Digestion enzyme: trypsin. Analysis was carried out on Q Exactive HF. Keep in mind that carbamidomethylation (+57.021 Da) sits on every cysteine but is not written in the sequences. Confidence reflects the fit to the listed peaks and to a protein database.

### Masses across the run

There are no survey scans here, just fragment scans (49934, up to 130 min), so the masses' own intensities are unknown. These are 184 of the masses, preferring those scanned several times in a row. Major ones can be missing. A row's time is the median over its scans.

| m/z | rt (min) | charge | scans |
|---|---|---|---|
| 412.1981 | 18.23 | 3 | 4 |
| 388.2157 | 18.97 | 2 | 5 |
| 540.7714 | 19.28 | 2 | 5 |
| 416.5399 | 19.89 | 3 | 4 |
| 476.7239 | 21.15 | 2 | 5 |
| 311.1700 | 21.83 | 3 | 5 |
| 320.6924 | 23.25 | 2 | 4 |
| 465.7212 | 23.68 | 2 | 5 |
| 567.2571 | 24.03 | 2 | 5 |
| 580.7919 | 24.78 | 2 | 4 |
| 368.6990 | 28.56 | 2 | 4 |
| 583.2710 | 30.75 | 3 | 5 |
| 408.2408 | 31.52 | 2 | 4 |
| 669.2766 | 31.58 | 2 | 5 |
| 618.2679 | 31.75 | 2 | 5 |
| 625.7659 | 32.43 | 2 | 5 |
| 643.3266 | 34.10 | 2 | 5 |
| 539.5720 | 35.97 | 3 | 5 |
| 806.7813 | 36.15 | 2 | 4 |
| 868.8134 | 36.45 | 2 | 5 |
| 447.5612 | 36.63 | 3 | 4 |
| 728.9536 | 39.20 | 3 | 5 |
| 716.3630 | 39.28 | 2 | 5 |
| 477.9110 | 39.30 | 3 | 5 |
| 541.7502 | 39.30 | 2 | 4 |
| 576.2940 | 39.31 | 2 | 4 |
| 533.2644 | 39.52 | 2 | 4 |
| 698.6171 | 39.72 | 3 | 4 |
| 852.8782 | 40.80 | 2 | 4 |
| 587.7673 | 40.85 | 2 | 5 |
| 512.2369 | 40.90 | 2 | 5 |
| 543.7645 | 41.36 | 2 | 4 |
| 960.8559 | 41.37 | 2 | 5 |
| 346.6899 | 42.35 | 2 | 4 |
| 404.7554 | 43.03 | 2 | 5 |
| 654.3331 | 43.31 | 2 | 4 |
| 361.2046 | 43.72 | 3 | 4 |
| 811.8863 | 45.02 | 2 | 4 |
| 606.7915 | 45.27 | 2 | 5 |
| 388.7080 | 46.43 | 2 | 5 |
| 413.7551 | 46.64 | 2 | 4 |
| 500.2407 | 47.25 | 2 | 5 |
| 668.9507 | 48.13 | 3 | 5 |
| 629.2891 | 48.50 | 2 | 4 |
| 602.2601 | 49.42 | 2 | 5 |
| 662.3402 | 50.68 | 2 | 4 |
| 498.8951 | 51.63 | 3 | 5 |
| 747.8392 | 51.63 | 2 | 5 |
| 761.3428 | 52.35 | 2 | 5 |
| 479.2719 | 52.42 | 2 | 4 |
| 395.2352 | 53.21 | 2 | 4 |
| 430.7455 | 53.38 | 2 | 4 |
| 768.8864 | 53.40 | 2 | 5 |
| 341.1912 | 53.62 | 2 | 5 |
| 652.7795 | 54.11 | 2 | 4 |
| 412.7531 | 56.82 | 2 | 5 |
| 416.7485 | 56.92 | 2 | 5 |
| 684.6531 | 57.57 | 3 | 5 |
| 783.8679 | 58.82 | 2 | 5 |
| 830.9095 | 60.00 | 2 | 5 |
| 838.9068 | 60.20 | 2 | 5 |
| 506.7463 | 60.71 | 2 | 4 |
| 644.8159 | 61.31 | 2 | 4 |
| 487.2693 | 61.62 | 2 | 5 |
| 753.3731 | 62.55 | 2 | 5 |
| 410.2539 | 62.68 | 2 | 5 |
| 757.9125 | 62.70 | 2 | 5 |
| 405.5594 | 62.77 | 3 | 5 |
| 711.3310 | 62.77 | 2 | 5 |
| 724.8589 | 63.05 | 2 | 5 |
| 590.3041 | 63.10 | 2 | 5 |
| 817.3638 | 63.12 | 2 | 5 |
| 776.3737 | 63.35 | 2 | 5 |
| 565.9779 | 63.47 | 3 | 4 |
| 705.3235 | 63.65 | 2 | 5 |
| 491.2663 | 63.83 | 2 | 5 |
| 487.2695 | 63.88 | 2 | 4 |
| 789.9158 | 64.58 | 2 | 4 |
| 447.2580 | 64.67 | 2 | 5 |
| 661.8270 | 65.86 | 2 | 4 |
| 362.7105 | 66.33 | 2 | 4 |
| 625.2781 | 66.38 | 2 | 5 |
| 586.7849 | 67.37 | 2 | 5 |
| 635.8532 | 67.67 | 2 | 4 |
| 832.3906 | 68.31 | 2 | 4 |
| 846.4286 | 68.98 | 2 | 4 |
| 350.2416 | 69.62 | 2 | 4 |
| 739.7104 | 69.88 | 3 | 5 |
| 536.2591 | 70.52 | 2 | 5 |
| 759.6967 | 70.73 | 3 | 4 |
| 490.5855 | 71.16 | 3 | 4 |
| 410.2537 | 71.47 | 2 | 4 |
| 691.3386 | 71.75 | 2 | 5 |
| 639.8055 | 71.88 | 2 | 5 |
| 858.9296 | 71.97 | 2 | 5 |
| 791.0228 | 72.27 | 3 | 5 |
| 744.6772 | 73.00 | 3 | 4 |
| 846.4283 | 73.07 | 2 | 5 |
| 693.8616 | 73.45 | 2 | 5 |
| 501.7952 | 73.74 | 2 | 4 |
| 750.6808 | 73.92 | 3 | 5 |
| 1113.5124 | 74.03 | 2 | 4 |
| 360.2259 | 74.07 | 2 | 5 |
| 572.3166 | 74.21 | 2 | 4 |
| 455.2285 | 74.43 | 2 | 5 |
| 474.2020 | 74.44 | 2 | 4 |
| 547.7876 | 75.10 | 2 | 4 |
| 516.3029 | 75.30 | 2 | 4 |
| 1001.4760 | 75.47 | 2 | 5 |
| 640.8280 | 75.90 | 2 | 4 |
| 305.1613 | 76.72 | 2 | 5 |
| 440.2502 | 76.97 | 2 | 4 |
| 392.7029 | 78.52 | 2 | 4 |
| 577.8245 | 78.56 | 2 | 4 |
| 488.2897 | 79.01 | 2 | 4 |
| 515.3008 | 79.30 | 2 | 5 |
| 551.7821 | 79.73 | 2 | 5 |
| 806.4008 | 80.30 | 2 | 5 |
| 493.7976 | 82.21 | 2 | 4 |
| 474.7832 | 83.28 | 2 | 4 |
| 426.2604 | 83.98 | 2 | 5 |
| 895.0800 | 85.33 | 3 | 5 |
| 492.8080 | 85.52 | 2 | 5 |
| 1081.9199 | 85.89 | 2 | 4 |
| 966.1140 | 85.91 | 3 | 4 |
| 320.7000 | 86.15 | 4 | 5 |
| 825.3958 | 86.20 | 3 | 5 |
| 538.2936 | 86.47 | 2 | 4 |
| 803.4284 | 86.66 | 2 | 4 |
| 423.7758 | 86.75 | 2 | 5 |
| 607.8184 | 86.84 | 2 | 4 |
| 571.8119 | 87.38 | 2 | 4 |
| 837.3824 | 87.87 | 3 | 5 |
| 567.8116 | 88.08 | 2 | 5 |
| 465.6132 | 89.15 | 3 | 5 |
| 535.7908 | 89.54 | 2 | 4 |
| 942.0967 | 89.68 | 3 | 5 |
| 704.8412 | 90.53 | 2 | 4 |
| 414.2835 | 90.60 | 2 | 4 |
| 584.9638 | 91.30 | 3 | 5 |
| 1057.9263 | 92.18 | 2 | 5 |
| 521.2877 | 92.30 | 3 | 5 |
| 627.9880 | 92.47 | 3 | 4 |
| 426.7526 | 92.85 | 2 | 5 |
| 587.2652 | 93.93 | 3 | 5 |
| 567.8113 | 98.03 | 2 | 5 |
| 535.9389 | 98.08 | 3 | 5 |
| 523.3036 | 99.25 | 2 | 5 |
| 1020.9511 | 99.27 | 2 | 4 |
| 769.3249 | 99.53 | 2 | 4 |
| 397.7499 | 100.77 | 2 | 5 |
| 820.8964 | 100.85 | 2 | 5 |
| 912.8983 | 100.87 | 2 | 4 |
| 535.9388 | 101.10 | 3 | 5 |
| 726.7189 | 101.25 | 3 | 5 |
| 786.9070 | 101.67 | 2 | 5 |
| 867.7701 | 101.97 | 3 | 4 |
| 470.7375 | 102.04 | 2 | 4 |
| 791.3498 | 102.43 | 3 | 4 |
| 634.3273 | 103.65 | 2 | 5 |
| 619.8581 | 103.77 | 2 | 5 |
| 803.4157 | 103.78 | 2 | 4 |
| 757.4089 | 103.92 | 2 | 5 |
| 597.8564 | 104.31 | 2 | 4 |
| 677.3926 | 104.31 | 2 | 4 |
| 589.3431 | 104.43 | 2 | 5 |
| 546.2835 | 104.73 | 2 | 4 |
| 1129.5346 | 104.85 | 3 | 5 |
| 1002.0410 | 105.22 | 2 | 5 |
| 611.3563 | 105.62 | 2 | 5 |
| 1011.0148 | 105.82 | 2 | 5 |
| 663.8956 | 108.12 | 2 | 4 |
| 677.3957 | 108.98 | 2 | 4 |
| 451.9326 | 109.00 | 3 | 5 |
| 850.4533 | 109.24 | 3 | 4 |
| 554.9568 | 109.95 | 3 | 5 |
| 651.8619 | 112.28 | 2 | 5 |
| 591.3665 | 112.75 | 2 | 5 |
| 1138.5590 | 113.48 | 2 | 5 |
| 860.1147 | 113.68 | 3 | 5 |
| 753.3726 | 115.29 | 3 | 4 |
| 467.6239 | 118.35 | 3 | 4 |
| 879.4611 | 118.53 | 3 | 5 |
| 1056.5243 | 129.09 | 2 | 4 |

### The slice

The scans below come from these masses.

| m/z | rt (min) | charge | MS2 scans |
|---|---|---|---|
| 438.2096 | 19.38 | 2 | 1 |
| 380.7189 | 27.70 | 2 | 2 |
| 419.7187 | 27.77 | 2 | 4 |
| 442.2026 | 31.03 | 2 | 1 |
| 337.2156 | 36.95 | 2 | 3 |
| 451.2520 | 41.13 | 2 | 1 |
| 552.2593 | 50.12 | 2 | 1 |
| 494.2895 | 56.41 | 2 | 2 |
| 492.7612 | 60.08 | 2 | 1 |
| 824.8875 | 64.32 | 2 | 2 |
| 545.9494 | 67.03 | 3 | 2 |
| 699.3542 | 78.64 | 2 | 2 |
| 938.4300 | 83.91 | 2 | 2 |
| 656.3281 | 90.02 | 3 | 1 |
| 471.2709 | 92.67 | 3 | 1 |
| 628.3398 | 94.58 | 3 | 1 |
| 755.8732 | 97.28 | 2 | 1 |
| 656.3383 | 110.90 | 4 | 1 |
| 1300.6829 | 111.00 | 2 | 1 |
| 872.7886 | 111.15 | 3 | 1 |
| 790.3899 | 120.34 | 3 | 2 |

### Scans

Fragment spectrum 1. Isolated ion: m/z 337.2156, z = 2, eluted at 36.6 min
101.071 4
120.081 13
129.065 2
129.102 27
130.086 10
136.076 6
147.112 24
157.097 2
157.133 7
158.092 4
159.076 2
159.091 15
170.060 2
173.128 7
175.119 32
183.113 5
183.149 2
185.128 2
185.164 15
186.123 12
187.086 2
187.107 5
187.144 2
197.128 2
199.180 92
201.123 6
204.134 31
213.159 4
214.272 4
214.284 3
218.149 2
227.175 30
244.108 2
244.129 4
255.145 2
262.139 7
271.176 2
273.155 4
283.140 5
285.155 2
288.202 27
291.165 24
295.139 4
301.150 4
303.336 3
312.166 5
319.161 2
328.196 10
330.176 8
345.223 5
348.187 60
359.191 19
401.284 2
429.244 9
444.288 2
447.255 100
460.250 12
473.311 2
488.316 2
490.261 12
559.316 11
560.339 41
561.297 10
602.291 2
Peak assignments:
147.112: y1
204.134: y2
291.165: y3
348.187: y4
447.255: y5
560.339: y6
227.175: b2
129.102: y1-H2O
130.086: y1-NH3
186.123: y2-H2O
187.107: y2-NH3
273.155: y3-H2O
330.176: y4-H2O
429.244: y5-H2O
199.180: a2
157.097: int(VG)
185.164: int(LV-CO)
213.159: int(LV)
244.129: int(VGS)
301.150: int(VGSG)
What it could be:
  LLVGSGK 0.99

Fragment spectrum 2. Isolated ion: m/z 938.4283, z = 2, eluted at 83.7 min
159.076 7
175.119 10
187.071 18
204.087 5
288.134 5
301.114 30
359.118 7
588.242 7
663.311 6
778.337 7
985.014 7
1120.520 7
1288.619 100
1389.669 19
Peak assignments:
663.311: y6
778.337: y7
1120.520: y11
1288.619: y13
1389.669: y14
187.071: b2
301.114: b3
588.242: b5
159.076: a2
288.134: int(WT)
What it could be:
  DANWTPATAAVDCDGALK 0.90

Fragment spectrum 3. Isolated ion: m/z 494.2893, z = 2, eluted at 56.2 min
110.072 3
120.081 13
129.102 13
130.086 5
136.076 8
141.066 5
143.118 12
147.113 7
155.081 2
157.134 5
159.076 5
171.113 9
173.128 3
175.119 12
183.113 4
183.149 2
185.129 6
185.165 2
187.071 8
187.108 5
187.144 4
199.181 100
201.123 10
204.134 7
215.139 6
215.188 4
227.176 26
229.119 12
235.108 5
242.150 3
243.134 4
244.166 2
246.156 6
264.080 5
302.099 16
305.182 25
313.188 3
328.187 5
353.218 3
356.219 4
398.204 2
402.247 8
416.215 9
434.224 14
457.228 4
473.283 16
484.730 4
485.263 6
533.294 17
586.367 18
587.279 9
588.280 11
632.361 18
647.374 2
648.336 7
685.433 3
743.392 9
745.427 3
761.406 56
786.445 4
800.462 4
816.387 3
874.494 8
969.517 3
Peak assignments:
147.113: y1
204.134: y2
305.182: y3
434.224: y4
533.294: y5
632.361: y6
761.406: y7
874.494: y8
227.176: b2
356.219: b3
129.102: y1-H2O
130.086: y1-NH3
187.108: y2-NH3
416.215: y4-H2O
743.392: y7-H2O
199.181: a2
141.066: int(TG-H2O)
159.076: int(TG)
201.123: int(EV-CO)
215.139: int(IE-CO)
229.119: int(EV)
243.134: int(IE)
328.187: int(EVV)
457.228: int(EVVE)
What it could be:
  LIEVVETGK 0.99

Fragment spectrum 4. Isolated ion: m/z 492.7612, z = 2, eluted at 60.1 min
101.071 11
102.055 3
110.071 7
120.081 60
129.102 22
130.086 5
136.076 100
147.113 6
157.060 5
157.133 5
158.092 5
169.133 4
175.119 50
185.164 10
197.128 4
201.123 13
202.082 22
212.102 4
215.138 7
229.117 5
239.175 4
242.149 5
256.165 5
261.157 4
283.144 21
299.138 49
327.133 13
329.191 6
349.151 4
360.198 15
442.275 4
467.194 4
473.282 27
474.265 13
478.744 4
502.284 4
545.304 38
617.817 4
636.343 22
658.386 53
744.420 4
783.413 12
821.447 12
Peak assignments:
175.119: y1
474.265: y4
545.304: y5
658.386: y6
821.447: y7
327.133: b2
158.092: y1-NH3
299.138: a2
201.123: int(VE-CO)
229.117: int(VE)
242.149: int(AAV)
256.165: int(IAA)
102.055: imm. E
136.076: imm. Y
What it could be:
  YYIAAVER 0.90

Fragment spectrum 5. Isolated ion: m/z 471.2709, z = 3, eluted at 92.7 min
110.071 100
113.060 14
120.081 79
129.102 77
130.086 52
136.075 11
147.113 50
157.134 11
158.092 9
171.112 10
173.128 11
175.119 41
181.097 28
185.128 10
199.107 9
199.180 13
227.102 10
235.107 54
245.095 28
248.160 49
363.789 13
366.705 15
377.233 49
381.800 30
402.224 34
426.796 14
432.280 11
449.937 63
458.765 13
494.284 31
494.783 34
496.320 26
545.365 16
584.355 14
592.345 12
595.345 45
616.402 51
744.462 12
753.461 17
Peak assignments:
147.113: y1
248.160: y2
432.280: y4
545.365: y5
616.402: y6
753.461: y7
377.233: y7^2
584.355: y11^2
245.095: b2
129.102: y1-H2O
130.086: y1-NH3
181.097: b2-CH4SO
595.345: b6-CH4SO
449.937: parent-CH4SO^3
110.071: imm. H
What it could be:
  M(+15.99)PTSLIHALALTK 0.99

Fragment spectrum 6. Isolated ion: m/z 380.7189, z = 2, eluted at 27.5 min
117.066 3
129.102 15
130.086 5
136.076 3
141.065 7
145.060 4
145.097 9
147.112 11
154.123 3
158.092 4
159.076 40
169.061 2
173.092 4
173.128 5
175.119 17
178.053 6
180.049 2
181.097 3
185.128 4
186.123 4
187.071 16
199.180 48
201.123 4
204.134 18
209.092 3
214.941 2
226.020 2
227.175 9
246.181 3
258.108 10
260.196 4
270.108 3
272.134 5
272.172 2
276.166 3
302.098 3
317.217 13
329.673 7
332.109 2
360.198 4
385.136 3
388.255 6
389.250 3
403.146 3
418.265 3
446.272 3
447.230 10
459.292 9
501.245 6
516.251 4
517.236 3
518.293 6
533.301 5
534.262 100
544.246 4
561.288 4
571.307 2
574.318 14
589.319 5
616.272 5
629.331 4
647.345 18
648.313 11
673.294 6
Peak assignments:
175.119: y1
360.198: y3
447.230: y4
534.262: y5
647.345: y6
227.175: b2
158.092: y1-NH3
516.251: y5-H2O
517.236: y5-NH3
629.331: y6-H2O
199.180: a2
173.128: int(LS-CO)
201.123: int(LS)
What it could be:
  LLSSNAR 0.90

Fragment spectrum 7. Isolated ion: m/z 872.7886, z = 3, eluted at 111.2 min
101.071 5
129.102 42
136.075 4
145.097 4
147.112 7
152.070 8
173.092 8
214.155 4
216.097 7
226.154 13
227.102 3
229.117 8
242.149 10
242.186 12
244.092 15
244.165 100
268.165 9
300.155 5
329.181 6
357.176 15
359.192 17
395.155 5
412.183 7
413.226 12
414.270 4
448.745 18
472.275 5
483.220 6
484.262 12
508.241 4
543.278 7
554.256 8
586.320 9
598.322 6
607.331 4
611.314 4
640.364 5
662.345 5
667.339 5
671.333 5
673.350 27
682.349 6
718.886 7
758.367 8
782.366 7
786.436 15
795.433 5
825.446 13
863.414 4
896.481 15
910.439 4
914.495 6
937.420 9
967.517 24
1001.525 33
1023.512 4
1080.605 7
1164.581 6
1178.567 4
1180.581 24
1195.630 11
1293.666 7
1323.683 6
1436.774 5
Peak assignments: no assignments
What it could be: unassigned

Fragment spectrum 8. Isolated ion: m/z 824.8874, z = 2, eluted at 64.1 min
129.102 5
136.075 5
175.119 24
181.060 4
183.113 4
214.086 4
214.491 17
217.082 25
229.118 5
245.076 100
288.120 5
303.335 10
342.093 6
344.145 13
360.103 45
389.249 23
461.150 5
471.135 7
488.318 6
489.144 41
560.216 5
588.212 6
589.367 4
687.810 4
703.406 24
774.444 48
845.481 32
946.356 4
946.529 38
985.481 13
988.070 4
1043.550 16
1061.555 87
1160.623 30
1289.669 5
Peak assignments:
175.119: y1
389.249: y3
488.318: y4
589.367: y5
703.406: y6
774.444: y7
845.481: y8
946.529: y9
1061.555: y10
1160.623: y11
1289.669: y12
245.076: b2
360.103: b3
489.144: b4
588.212: b5
946.356: b9
1043.550: y10-H2O
342.093: b3-H2O
471.135: b4-H2O
217.082: a2
461.150: a4
560.216: a5
229.118: int(EV)
288.120: int(DTA)
344.145: int(DEV)
What it could be:
  DEDEVDTAANTVTIR 0.99

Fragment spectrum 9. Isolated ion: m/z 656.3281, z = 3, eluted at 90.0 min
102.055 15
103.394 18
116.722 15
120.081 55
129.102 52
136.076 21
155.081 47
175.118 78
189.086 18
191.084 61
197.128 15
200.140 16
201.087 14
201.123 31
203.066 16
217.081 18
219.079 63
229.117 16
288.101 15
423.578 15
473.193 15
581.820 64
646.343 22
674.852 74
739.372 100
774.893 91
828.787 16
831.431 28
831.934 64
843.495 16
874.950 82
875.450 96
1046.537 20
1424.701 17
Peak assignments:
175.118: y1
581.820: y9^2
646.343: y10^2
674.852: y11^2
739.372: y12^2
774.893: y13^2
831.431: y14^2
874.950: y15^2
219.079: b2
1046.537: y8-NH3
155.081: b2-CH4SO
288.101: b3-H2O
191.084: a2
197.128: int(VP)
201.087: int(AE)
201.123: int(SL)
229.117: int(EV)
102.055: imm. E
120.081: imm. F
136.076: imm. Y
875.450: y15^2+i
What it could be:
  M(+15.99)ASLAEGEVPVFYRPER 0.99

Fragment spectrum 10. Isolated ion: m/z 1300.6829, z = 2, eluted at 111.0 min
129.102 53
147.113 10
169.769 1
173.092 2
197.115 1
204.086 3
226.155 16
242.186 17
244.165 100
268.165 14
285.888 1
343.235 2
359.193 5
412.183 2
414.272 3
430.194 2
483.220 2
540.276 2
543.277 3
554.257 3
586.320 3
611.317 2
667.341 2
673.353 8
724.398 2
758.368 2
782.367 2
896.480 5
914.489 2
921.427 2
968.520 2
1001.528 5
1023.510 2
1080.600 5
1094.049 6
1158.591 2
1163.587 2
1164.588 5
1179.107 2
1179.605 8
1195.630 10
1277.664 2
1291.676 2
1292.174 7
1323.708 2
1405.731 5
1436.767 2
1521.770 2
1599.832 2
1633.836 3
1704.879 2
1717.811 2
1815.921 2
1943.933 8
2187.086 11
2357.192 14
Peak assignments:
147.113: y1
244.165: y2
359.193: y3
586.320: y5
673.353: y6
914.489: y8
1001.528: y9
1164.588: y10
1277.664: y11
1405.731: y12
1633.836: y14
1704.879: y15
2187.086: y20
1094.049: y20^2
173.092: b2
414.272: b4
896.480: b9
1080.600: b11
1195.630: b12
1323.708: b13
1436.767: b14
1599.832: b15
2357.192: b22
1179.107: b22^2
129.102: y1-H2O
226.155: y2-H2O
268.165: b3-H2O
1291.676: parent-H2O^2
1292.174: parent-NH3^2
242.186: int(LK)
343.235: int(TLK)
412.183: int(PEGQ)
430.194: int(SNLD)
483.220: int(PEGQA)
554.257: int(PEGQAA)
What it could be:
  ATLKPEGQAALDQLYSQLSNLDPK 0.99

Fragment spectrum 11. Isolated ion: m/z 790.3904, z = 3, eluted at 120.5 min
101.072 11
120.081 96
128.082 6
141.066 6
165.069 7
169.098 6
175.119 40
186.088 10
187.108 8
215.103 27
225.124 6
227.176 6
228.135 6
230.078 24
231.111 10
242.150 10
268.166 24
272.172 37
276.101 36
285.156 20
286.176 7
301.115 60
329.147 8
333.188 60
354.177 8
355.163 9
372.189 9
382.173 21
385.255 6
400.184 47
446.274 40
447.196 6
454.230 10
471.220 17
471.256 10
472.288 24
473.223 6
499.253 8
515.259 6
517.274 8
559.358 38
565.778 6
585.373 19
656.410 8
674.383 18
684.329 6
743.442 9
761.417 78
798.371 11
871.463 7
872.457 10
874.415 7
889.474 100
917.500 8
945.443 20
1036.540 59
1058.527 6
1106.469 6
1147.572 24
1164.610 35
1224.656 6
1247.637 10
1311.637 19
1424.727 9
Peak assignments:
175.119: y1
333.188: y3
446.274: y4
559.358: y5
674.383: y6
761.417: y7
889.474: y8
1036.540: y9
1164.610: y10
1311.637: y11
1424.727: y12
215.103: b2
329.147: b4
400.184: b5
499.253: b6
684.329: b8
798.371: b9
945.443: b10
1058.527: b11
871.463: y8-H2O
872.457: y8-NH3
1147.572: y10-NH3
1247.637: y11-CH4SO
382.173: b5-H2O
187.108: a2
372.189: a5
471.256: a6
186.088: int(AN)
227.176: int(IL)
228.135: int(GAV)
230.078: int(DGG)
242.150: int(AVA)
276.101: int(M(+15.99)Q)
285.156: int(VAN)
301.115: int(DGGA)
447.196: int(ANNF)
101.072: imm. Q
120.081: imm. F
What it could be:
  VDGGAVANNFLM(+15.99)QFQSDILGTR 0.99

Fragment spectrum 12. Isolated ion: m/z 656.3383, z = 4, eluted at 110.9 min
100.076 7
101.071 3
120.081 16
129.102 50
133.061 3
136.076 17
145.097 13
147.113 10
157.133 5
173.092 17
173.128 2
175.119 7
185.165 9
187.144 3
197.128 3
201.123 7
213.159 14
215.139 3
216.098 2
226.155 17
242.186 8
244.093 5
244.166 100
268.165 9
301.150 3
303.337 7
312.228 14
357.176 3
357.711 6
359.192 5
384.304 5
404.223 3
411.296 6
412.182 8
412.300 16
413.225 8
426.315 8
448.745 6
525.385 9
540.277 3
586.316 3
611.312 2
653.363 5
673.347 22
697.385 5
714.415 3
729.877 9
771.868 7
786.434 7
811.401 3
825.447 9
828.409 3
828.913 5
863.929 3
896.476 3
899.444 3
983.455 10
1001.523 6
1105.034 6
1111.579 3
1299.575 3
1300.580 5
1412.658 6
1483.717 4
Compared with scan 10, this peptide measures about 21.97 Da heavier. Shared peaks include that scan's b2, b9, y1, y2, y3, y5, y6 and y9. Shifted by that mass, divided by the ion's charge: scan 10's y20^2 to 1105.034.
Peak assignments:
147.113: y1
244.166: y2
359.192: y3
586.316: y5
673.347: y6
786.434: y7
1001.523: y9
771.868: y13^2
828.409: y14^2
863.929: y15^2
899.444: y16^2
1105.034: y20^2
173.092: b2
697.385: b7
825.447: b8
413.225: b8^2
896.476: b9
448.745: b9^2
729.877: b14^2
811.401: b15^2
129.102: y1-H2O
226.155: y2-H2O
268.165: b3-H2O
404.223: b8-H2O^2
145.097: a2
173.128: int(LS-CO)
187.144: int(TL-CO)
197.128: int(TL-H2O)
201.123: int(LS)
215.139: int(TL)
216.098: int(SQ)
242.186: int(LK)
412.182: int(PEGQ)
101.071: imm. Q
136.076: imm. Y
828.913: y14^2+i
What it could be:
  ATLKPEGQAALDQLYSQLSNLDPK and a sodium ion in place of a proton (+21.982 Da), position not fixed by the fragments 0.90

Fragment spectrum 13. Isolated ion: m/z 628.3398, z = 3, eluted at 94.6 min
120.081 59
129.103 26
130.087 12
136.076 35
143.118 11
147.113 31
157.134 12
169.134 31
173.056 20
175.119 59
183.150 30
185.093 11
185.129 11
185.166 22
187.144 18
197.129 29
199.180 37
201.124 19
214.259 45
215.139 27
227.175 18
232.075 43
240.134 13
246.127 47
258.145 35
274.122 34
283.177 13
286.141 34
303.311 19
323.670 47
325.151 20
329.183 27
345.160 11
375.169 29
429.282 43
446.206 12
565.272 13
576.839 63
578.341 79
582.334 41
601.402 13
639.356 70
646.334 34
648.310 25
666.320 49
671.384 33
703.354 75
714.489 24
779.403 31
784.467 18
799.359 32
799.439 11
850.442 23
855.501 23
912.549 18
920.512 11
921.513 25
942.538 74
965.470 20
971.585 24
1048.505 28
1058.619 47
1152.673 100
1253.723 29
Peak assignments:
147.113: y1
429.282: y4
671.384: y6
784.467: y7
855.501: y8
942.538: y9
1152.673: y11
576.839: y11^2
1253.723: y12
799.439: y15^2
173.056: b2
286.141: b3
129.103: y1-H2O
130.087: y1-NH3
258.145: a3
283.177: int(PGK)
345.160: int(LAC)
375.169: int(CIT)
446.206: int(ACIT)
What it could be:
  N(+0.98)GLACITPISALNQPGKK 0.95

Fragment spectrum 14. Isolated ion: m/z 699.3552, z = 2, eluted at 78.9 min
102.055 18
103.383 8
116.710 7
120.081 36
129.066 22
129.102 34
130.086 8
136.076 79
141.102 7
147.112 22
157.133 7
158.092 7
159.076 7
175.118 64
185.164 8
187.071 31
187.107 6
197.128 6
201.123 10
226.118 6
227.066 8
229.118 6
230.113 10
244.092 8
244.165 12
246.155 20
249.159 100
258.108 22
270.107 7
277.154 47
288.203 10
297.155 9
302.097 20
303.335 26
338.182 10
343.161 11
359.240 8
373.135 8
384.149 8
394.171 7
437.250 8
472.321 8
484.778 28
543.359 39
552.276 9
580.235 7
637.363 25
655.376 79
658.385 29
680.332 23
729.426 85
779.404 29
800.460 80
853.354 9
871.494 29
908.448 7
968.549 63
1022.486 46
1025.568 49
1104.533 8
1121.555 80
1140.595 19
Peak assignments:
175.118: y1
246.155: y2
359.240: y3
472.321: y4
543.359: y5
658.385: y6
729.426: y7
800.460: y8
871.494: y9
968.549: y10
484.778: y10^2
1025.568: y11
1140.595: y12
129.066: b2
258.108: b3
373.135: b4
158.092: y1-NH3
580.235: b7-H2O
230.113: a3
226.118: int(GPA)
270.107: int(DGP)
297.155: int(GPAA)
302.097: int(GED)
102.055: imm. E
What it could be:
  AGEDGPAAADALLAR 0.99

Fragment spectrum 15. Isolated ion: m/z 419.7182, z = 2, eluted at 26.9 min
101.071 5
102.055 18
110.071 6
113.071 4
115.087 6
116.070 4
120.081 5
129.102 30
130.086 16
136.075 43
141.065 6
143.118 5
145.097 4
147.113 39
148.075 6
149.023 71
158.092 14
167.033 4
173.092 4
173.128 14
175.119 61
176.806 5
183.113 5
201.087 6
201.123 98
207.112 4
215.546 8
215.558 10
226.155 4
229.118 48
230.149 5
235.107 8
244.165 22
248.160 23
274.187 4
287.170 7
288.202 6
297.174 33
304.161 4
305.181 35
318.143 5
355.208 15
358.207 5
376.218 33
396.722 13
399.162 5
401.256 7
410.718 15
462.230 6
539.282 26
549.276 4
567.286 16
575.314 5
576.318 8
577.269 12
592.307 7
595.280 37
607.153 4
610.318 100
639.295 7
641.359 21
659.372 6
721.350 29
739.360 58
Peak assignments:
147.113: y1
248.160: y2
305.181: y3
376.218: y4
539.282: y5
610.318: y6
739.360: y7
229.118: b2
129.102: y1-H2O
130.086: y1-NH3
230.149: y2-H2O
287.170: y3-H2O
358.207: y4-H2O
592.307: y6-H2O
721.350: y7-H2O
201.123: a2
173.092: int(EA-CO)
201.087: int(EA)
207.112: int(AY-CO)
235.107: int(AY)
102.055: imm. E
136.075: imm. Y
What it could be:
  VEAYAGTK 0.99

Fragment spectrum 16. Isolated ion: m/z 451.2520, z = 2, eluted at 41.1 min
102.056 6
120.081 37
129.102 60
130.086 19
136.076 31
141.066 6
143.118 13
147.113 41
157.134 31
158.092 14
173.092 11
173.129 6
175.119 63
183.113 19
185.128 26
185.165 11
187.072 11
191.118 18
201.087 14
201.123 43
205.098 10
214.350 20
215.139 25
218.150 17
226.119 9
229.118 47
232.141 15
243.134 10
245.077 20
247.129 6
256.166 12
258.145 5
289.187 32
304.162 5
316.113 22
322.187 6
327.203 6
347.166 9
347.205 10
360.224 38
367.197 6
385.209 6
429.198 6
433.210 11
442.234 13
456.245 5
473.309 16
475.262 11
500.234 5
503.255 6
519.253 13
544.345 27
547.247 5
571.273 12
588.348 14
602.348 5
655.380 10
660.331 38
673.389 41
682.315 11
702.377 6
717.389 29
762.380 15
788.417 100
Peak assignments:
147.113: y1
218.150: y2
289.187: y3
360.224: y4
473.309: y5
544.345: y6
673.389: y7
788.417: y8
229.118: b2
429.198: b4
129.102: y1-H2O
130.086: y1-NH3
655.380: y7-H2O
201.123: a2
256.166: int(AIA)
316.113: int(DEA)
327.203: int(AIAA)
385.209: int(EAIA)
102.056: imm. E
What it could be:
  IDEAIAAAK 0.99

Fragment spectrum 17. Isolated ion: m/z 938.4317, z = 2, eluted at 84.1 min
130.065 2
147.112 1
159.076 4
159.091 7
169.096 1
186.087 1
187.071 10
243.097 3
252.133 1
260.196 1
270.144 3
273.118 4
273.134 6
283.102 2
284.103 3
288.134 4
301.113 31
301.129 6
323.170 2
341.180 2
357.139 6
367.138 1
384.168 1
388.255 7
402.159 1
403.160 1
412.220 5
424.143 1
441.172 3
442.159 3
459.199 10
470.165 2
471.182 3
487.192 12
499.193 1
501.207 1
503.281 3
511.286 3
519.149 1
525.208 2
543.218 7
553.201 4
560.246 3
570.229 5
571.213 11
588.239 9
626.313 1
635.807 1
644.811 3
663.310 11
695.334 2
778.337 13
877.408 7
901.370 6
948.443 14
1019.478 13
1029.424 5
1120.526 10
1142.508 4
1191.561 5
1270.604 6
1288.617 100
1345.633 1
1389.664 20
Same precursor as scan 2 and at about the same time. Recurring here: that scan's b2, b3, b5, y6, y7, y11, y13 and y14.
Peak assignments:
147.112: y1
260.196: y2
388.255: y4
503.281: y5
663.310: y6
778.337: y7
877.408: y8
948.443: y9
1019.478: y10
1120.526: y11
1191.561: y12
1288.617: y13
644.811: y13^2
1389.664: y14
695.334: y14^2
187.071: b2
301.113: b3
487.192: b4
588.239: b5
1270.604: y13-H2O
635.807: y13-H2O^2
283.102: b3-H2O
470.165: b4-NH3
570.229: b5-H2O
571.213: b5-NH3
159.076: a2
273.118: a3
459.199: a4
560.246: a5
169.096: int(PA)
186.087: int(AN)
252.133: int(TPA-H2O)
270.144: int(TPA)
273.134: int(NW-CO)
288.134: int(WT)
301.129: int(NW)
341.180: int(PATA)
412.220: int(PATAA)
511.286: int(PATAAV)
159.091: imm. W
What it could be:
  DANWTPATAAVDCDGALK 0.99

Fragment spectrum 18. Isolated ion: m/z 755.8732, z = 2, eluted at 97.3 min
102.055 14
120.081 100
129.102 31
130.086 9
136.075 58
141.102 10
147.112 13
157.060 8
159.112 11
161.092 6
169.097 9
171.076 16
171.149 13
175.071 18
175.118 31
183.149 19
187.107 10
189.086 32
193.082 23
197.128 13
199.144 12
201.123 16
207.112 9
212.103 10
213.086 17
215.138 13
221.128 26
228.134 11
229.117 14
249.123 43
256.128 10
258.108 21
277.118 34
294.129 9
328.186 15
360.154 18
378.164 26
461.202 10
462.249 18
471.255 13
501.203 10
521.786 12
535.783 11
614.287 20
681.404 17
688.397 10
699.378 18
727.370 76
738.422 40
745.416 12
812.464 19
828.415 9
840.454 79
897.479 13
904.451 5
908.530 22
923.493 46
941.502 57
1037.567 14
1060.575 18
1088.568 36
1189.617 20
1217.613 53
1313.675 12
Peak assignments:
193.082: y2
294.129: y3
501.203: b4
614.287: b5
727.370: b6
840.454: b7
941.502: b8
471.255: b8^2
1088.568: b9
1217.613: b10
175.071: y2-H2O
923.493: b8-H2O
462.249: b8-H2O^2
535.783: b9-H2O^2
699.378: a6
812.464: a7
1060.575: a9
1189.617: a10
161.092: int(TS-CO)
171.076: int(TS-H2O)
189.086: int(TS)
197.128: int(LT-H2O)
201.123: int(DL-CO)
215.138: int(LT)
221.128: int(TF-CO)
229.117: int(DL)
249.123: int(TF)
277.118: int(FE)
360.154: int(TFE-H2O)
378.164: int(TFE)
102.055: imm. E
120.081: imm. F
What it could be:
  NDRDLILTFETSS 0.99

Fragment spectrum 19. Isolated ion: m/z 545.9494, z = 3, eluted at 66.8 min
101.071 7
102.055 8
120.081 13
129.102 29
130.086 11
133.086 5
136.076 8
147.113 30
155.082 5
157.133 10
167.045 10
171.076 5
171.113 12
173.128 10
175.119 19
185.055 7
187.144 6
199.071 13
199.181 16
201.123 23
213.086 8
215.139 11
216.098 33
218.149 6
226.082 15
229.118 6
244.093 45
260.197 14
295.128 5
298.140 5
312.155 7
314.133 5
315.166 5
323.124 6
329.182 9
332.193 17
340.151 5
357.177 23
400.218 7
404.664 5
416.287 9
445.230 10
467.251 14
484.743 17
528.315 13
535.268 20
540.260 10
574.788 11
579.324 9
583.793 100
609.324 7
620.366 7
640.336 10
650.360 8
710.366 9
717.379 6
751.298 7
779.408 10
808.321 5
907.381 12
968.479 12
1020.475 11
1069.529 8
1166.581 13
Peak assignments:
147.113: y1
260.197: y2
416.287: y4
717.379: y7
968.479: y10
484.743: y10^2
1069.529: y11
535.268: y11^2
1166.581: y12
583.793: y12^2
640.336: y13^2
244.093: b2
357.177: b3
129.102: y1-H2O
130.086: y1-NH3
574.788: y12-H2O^2
226.082: b2-H2O
340.151: b3-NH3
216.098: a2
329.182: a3
102.055: imm. E
What it could be:
  NEIIPTGGHDADGVLK 0.99

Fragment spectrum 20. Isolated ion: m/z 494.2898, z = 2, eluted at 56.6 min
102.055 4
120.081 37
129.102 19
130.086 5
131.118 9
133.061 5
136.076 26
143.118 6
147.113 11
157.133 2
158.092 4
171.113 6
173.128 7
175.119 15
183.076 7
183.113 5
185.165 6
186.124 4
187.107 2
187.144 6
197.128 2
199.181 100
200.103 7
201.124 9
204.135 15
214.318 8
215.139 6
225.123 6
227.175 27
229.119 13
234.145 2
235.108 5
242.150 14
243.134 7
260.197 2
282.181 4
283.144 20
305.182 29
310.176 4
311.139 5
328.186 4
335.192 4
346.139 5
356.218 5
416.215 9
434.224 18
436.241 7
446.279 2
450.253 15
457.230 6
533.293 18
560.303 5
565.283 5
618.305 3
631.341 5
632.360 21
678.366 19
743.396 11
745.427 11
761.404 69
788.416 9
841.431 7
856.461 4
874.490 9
The same precursor as scan 3 and at about the same time. Recurring here: scan 3's y1, y2, y3, y4, y5, y6, y7 and y8.
Peak assignments:
147.113: y1
204.135: y2
305.182: y3
434.224: y4
533.293: y5
632.360: y6
761.404: y7
874.490: y8
227.175: b2
356.218: b3
129.102: y1-H2O
130.086: y1-NH3
186.124: y2-H2O
187.107: y2-NH3
416.215: y4-H2O
743.396: y7-H2O
199.181: a2
201.124: int(EV-CO)
215.139: int(IE-CO)
225.123: int(IE-H2O)
229.119: int(EV)
243.134: int(IE)
310.176: int(EVV-H2O)
328.186: int(EVV)
457.230: int(EVVE)
102.055: imm. E
What it could be:
  LIEVVETGK 0.99

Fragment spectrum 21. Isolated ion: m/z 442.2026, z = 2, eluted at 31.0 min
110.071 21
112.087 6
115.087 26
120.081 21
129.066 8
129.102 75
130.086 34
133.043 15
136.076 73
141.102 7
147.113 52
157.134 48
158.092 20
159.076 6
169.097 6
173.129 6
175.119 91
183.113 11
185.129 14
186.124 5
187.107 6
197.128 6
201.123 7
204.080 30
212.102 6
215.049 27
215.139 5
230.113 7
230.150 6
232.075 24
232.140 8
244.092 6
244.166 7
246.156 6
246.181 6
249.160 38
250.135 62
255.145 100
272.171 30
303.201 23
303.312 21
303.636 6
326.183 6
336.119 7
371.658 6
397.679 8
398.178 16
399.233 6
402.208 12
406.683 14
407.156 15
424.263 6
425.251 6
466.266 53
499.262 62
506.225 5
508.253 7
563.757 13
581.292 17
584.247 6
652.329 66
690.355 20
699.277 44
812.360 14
Peak assignments:
147.113: y1
246.181: y2
303.201: y3
466.266: y4
581.292: y5
652.329: y6
812.360: y7
406.683: y7^2
232.075: b2
129.102: y1-H2O
130.086: y1-NH3
397.679: y7-H2O^2
204.080: a2
336.119: int(DYG)
407.156: int(ADYG)
133.043: imm. C(cam)
136.076: imm. Y
What it could be:
  ACADYGVK 0.99

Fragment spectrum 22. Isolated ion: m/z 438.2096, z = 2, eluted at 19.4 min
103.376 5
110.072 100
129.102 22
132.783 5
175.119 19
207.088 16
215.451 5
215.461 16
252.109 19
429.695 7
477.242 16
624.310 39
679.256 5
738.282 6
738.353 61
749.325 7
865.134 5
Peak assignments:
175.119: y1
477.242: y4
624.310: y5
738.353: y6
252.109: b2
429.695: parent-NH3^2
110.072: imm. H
What it could be:
  HNFSSQR 0.99

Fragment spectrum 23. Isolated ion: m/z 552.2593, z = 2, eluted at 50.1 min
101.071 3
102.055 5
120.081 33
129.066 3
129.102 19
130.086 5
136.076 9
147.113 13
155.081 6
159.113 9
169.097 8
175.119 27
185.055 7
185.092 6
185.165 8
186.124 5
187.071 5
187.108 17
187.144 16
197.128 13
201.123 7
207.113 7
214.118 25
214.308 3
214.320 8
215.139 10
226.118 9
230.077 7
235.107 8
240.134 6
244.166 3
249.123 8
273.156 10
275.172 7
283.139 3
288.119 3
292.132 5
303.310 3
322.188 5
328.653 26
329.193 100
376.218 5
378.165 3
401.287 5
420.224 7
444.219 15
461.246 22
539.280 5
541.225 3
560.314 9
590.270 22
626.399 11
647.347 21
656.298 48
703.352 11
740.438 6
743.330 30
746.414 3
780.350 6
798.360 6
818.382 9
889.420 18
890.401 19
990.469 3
Peak assignments:
175.119: y1
329.193: y3
444.219: y4
656.298: y6
328.653: y6^2
743.330: y7
890.401: y8
214.118: b3
186.124: a3
155.081: int(PG)
185.092: int(SP)
207.113: int(FS-CO)
235.107: int(FS)
120.081: imm. F
What it could be:
  GGVFSPDDPGR 0.99

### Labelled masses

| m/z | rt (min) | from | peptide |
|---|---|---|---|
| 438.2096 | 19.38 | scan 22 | HNFSSQR |
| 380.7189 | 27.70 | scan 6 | LLSSNAR |
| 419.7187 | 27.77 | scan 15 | VEAYAGTK |
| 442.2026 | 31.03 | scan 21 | ACADYGVK |
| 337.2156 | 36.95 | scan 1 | LLVGSGK |
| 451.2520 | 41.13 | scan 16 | IDEAIAAAK |
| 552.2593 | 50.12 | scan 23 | GGVFSPDDPGR |
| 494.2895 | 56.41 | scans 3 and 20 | LIEVVETGK |
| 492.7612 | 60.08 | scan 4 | YYIAAVER |
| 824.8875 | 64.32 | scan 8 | DEDEVDTAANTVTIR |
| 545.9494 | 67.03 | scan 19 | NEIIPTGGHDADGVLK |
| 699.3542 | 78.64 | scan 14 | AGEDGPAAADALLAR |
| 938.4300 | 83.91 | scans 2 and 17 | DANWTPATAAVDCDGALK |
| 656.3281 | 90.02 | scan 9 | M(+15.99)ASLAEGEVPVFYRPER |
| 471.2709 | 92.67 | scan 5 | M(+15.99)PTSLIHALALTK |
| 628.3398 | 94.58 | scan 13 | N(+0.98)GLACITPISALNQPGKK |
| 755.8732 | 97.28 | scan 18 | NDRDLILTFETSS |
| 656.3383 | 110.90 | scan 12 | ATLKPEGQAALDQLYSQLSNLDPK with a sodium ion in place of a proton (+21.982 Da); the site is not settled |
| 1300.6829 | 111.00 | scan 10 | ATLKPEGQAALDQLYSQLSNLDPK |
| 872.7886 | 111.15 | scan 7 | unknown |
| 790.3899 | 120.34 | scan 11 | VDGGAVANNFLM(+15.99)QFQSDILGTR |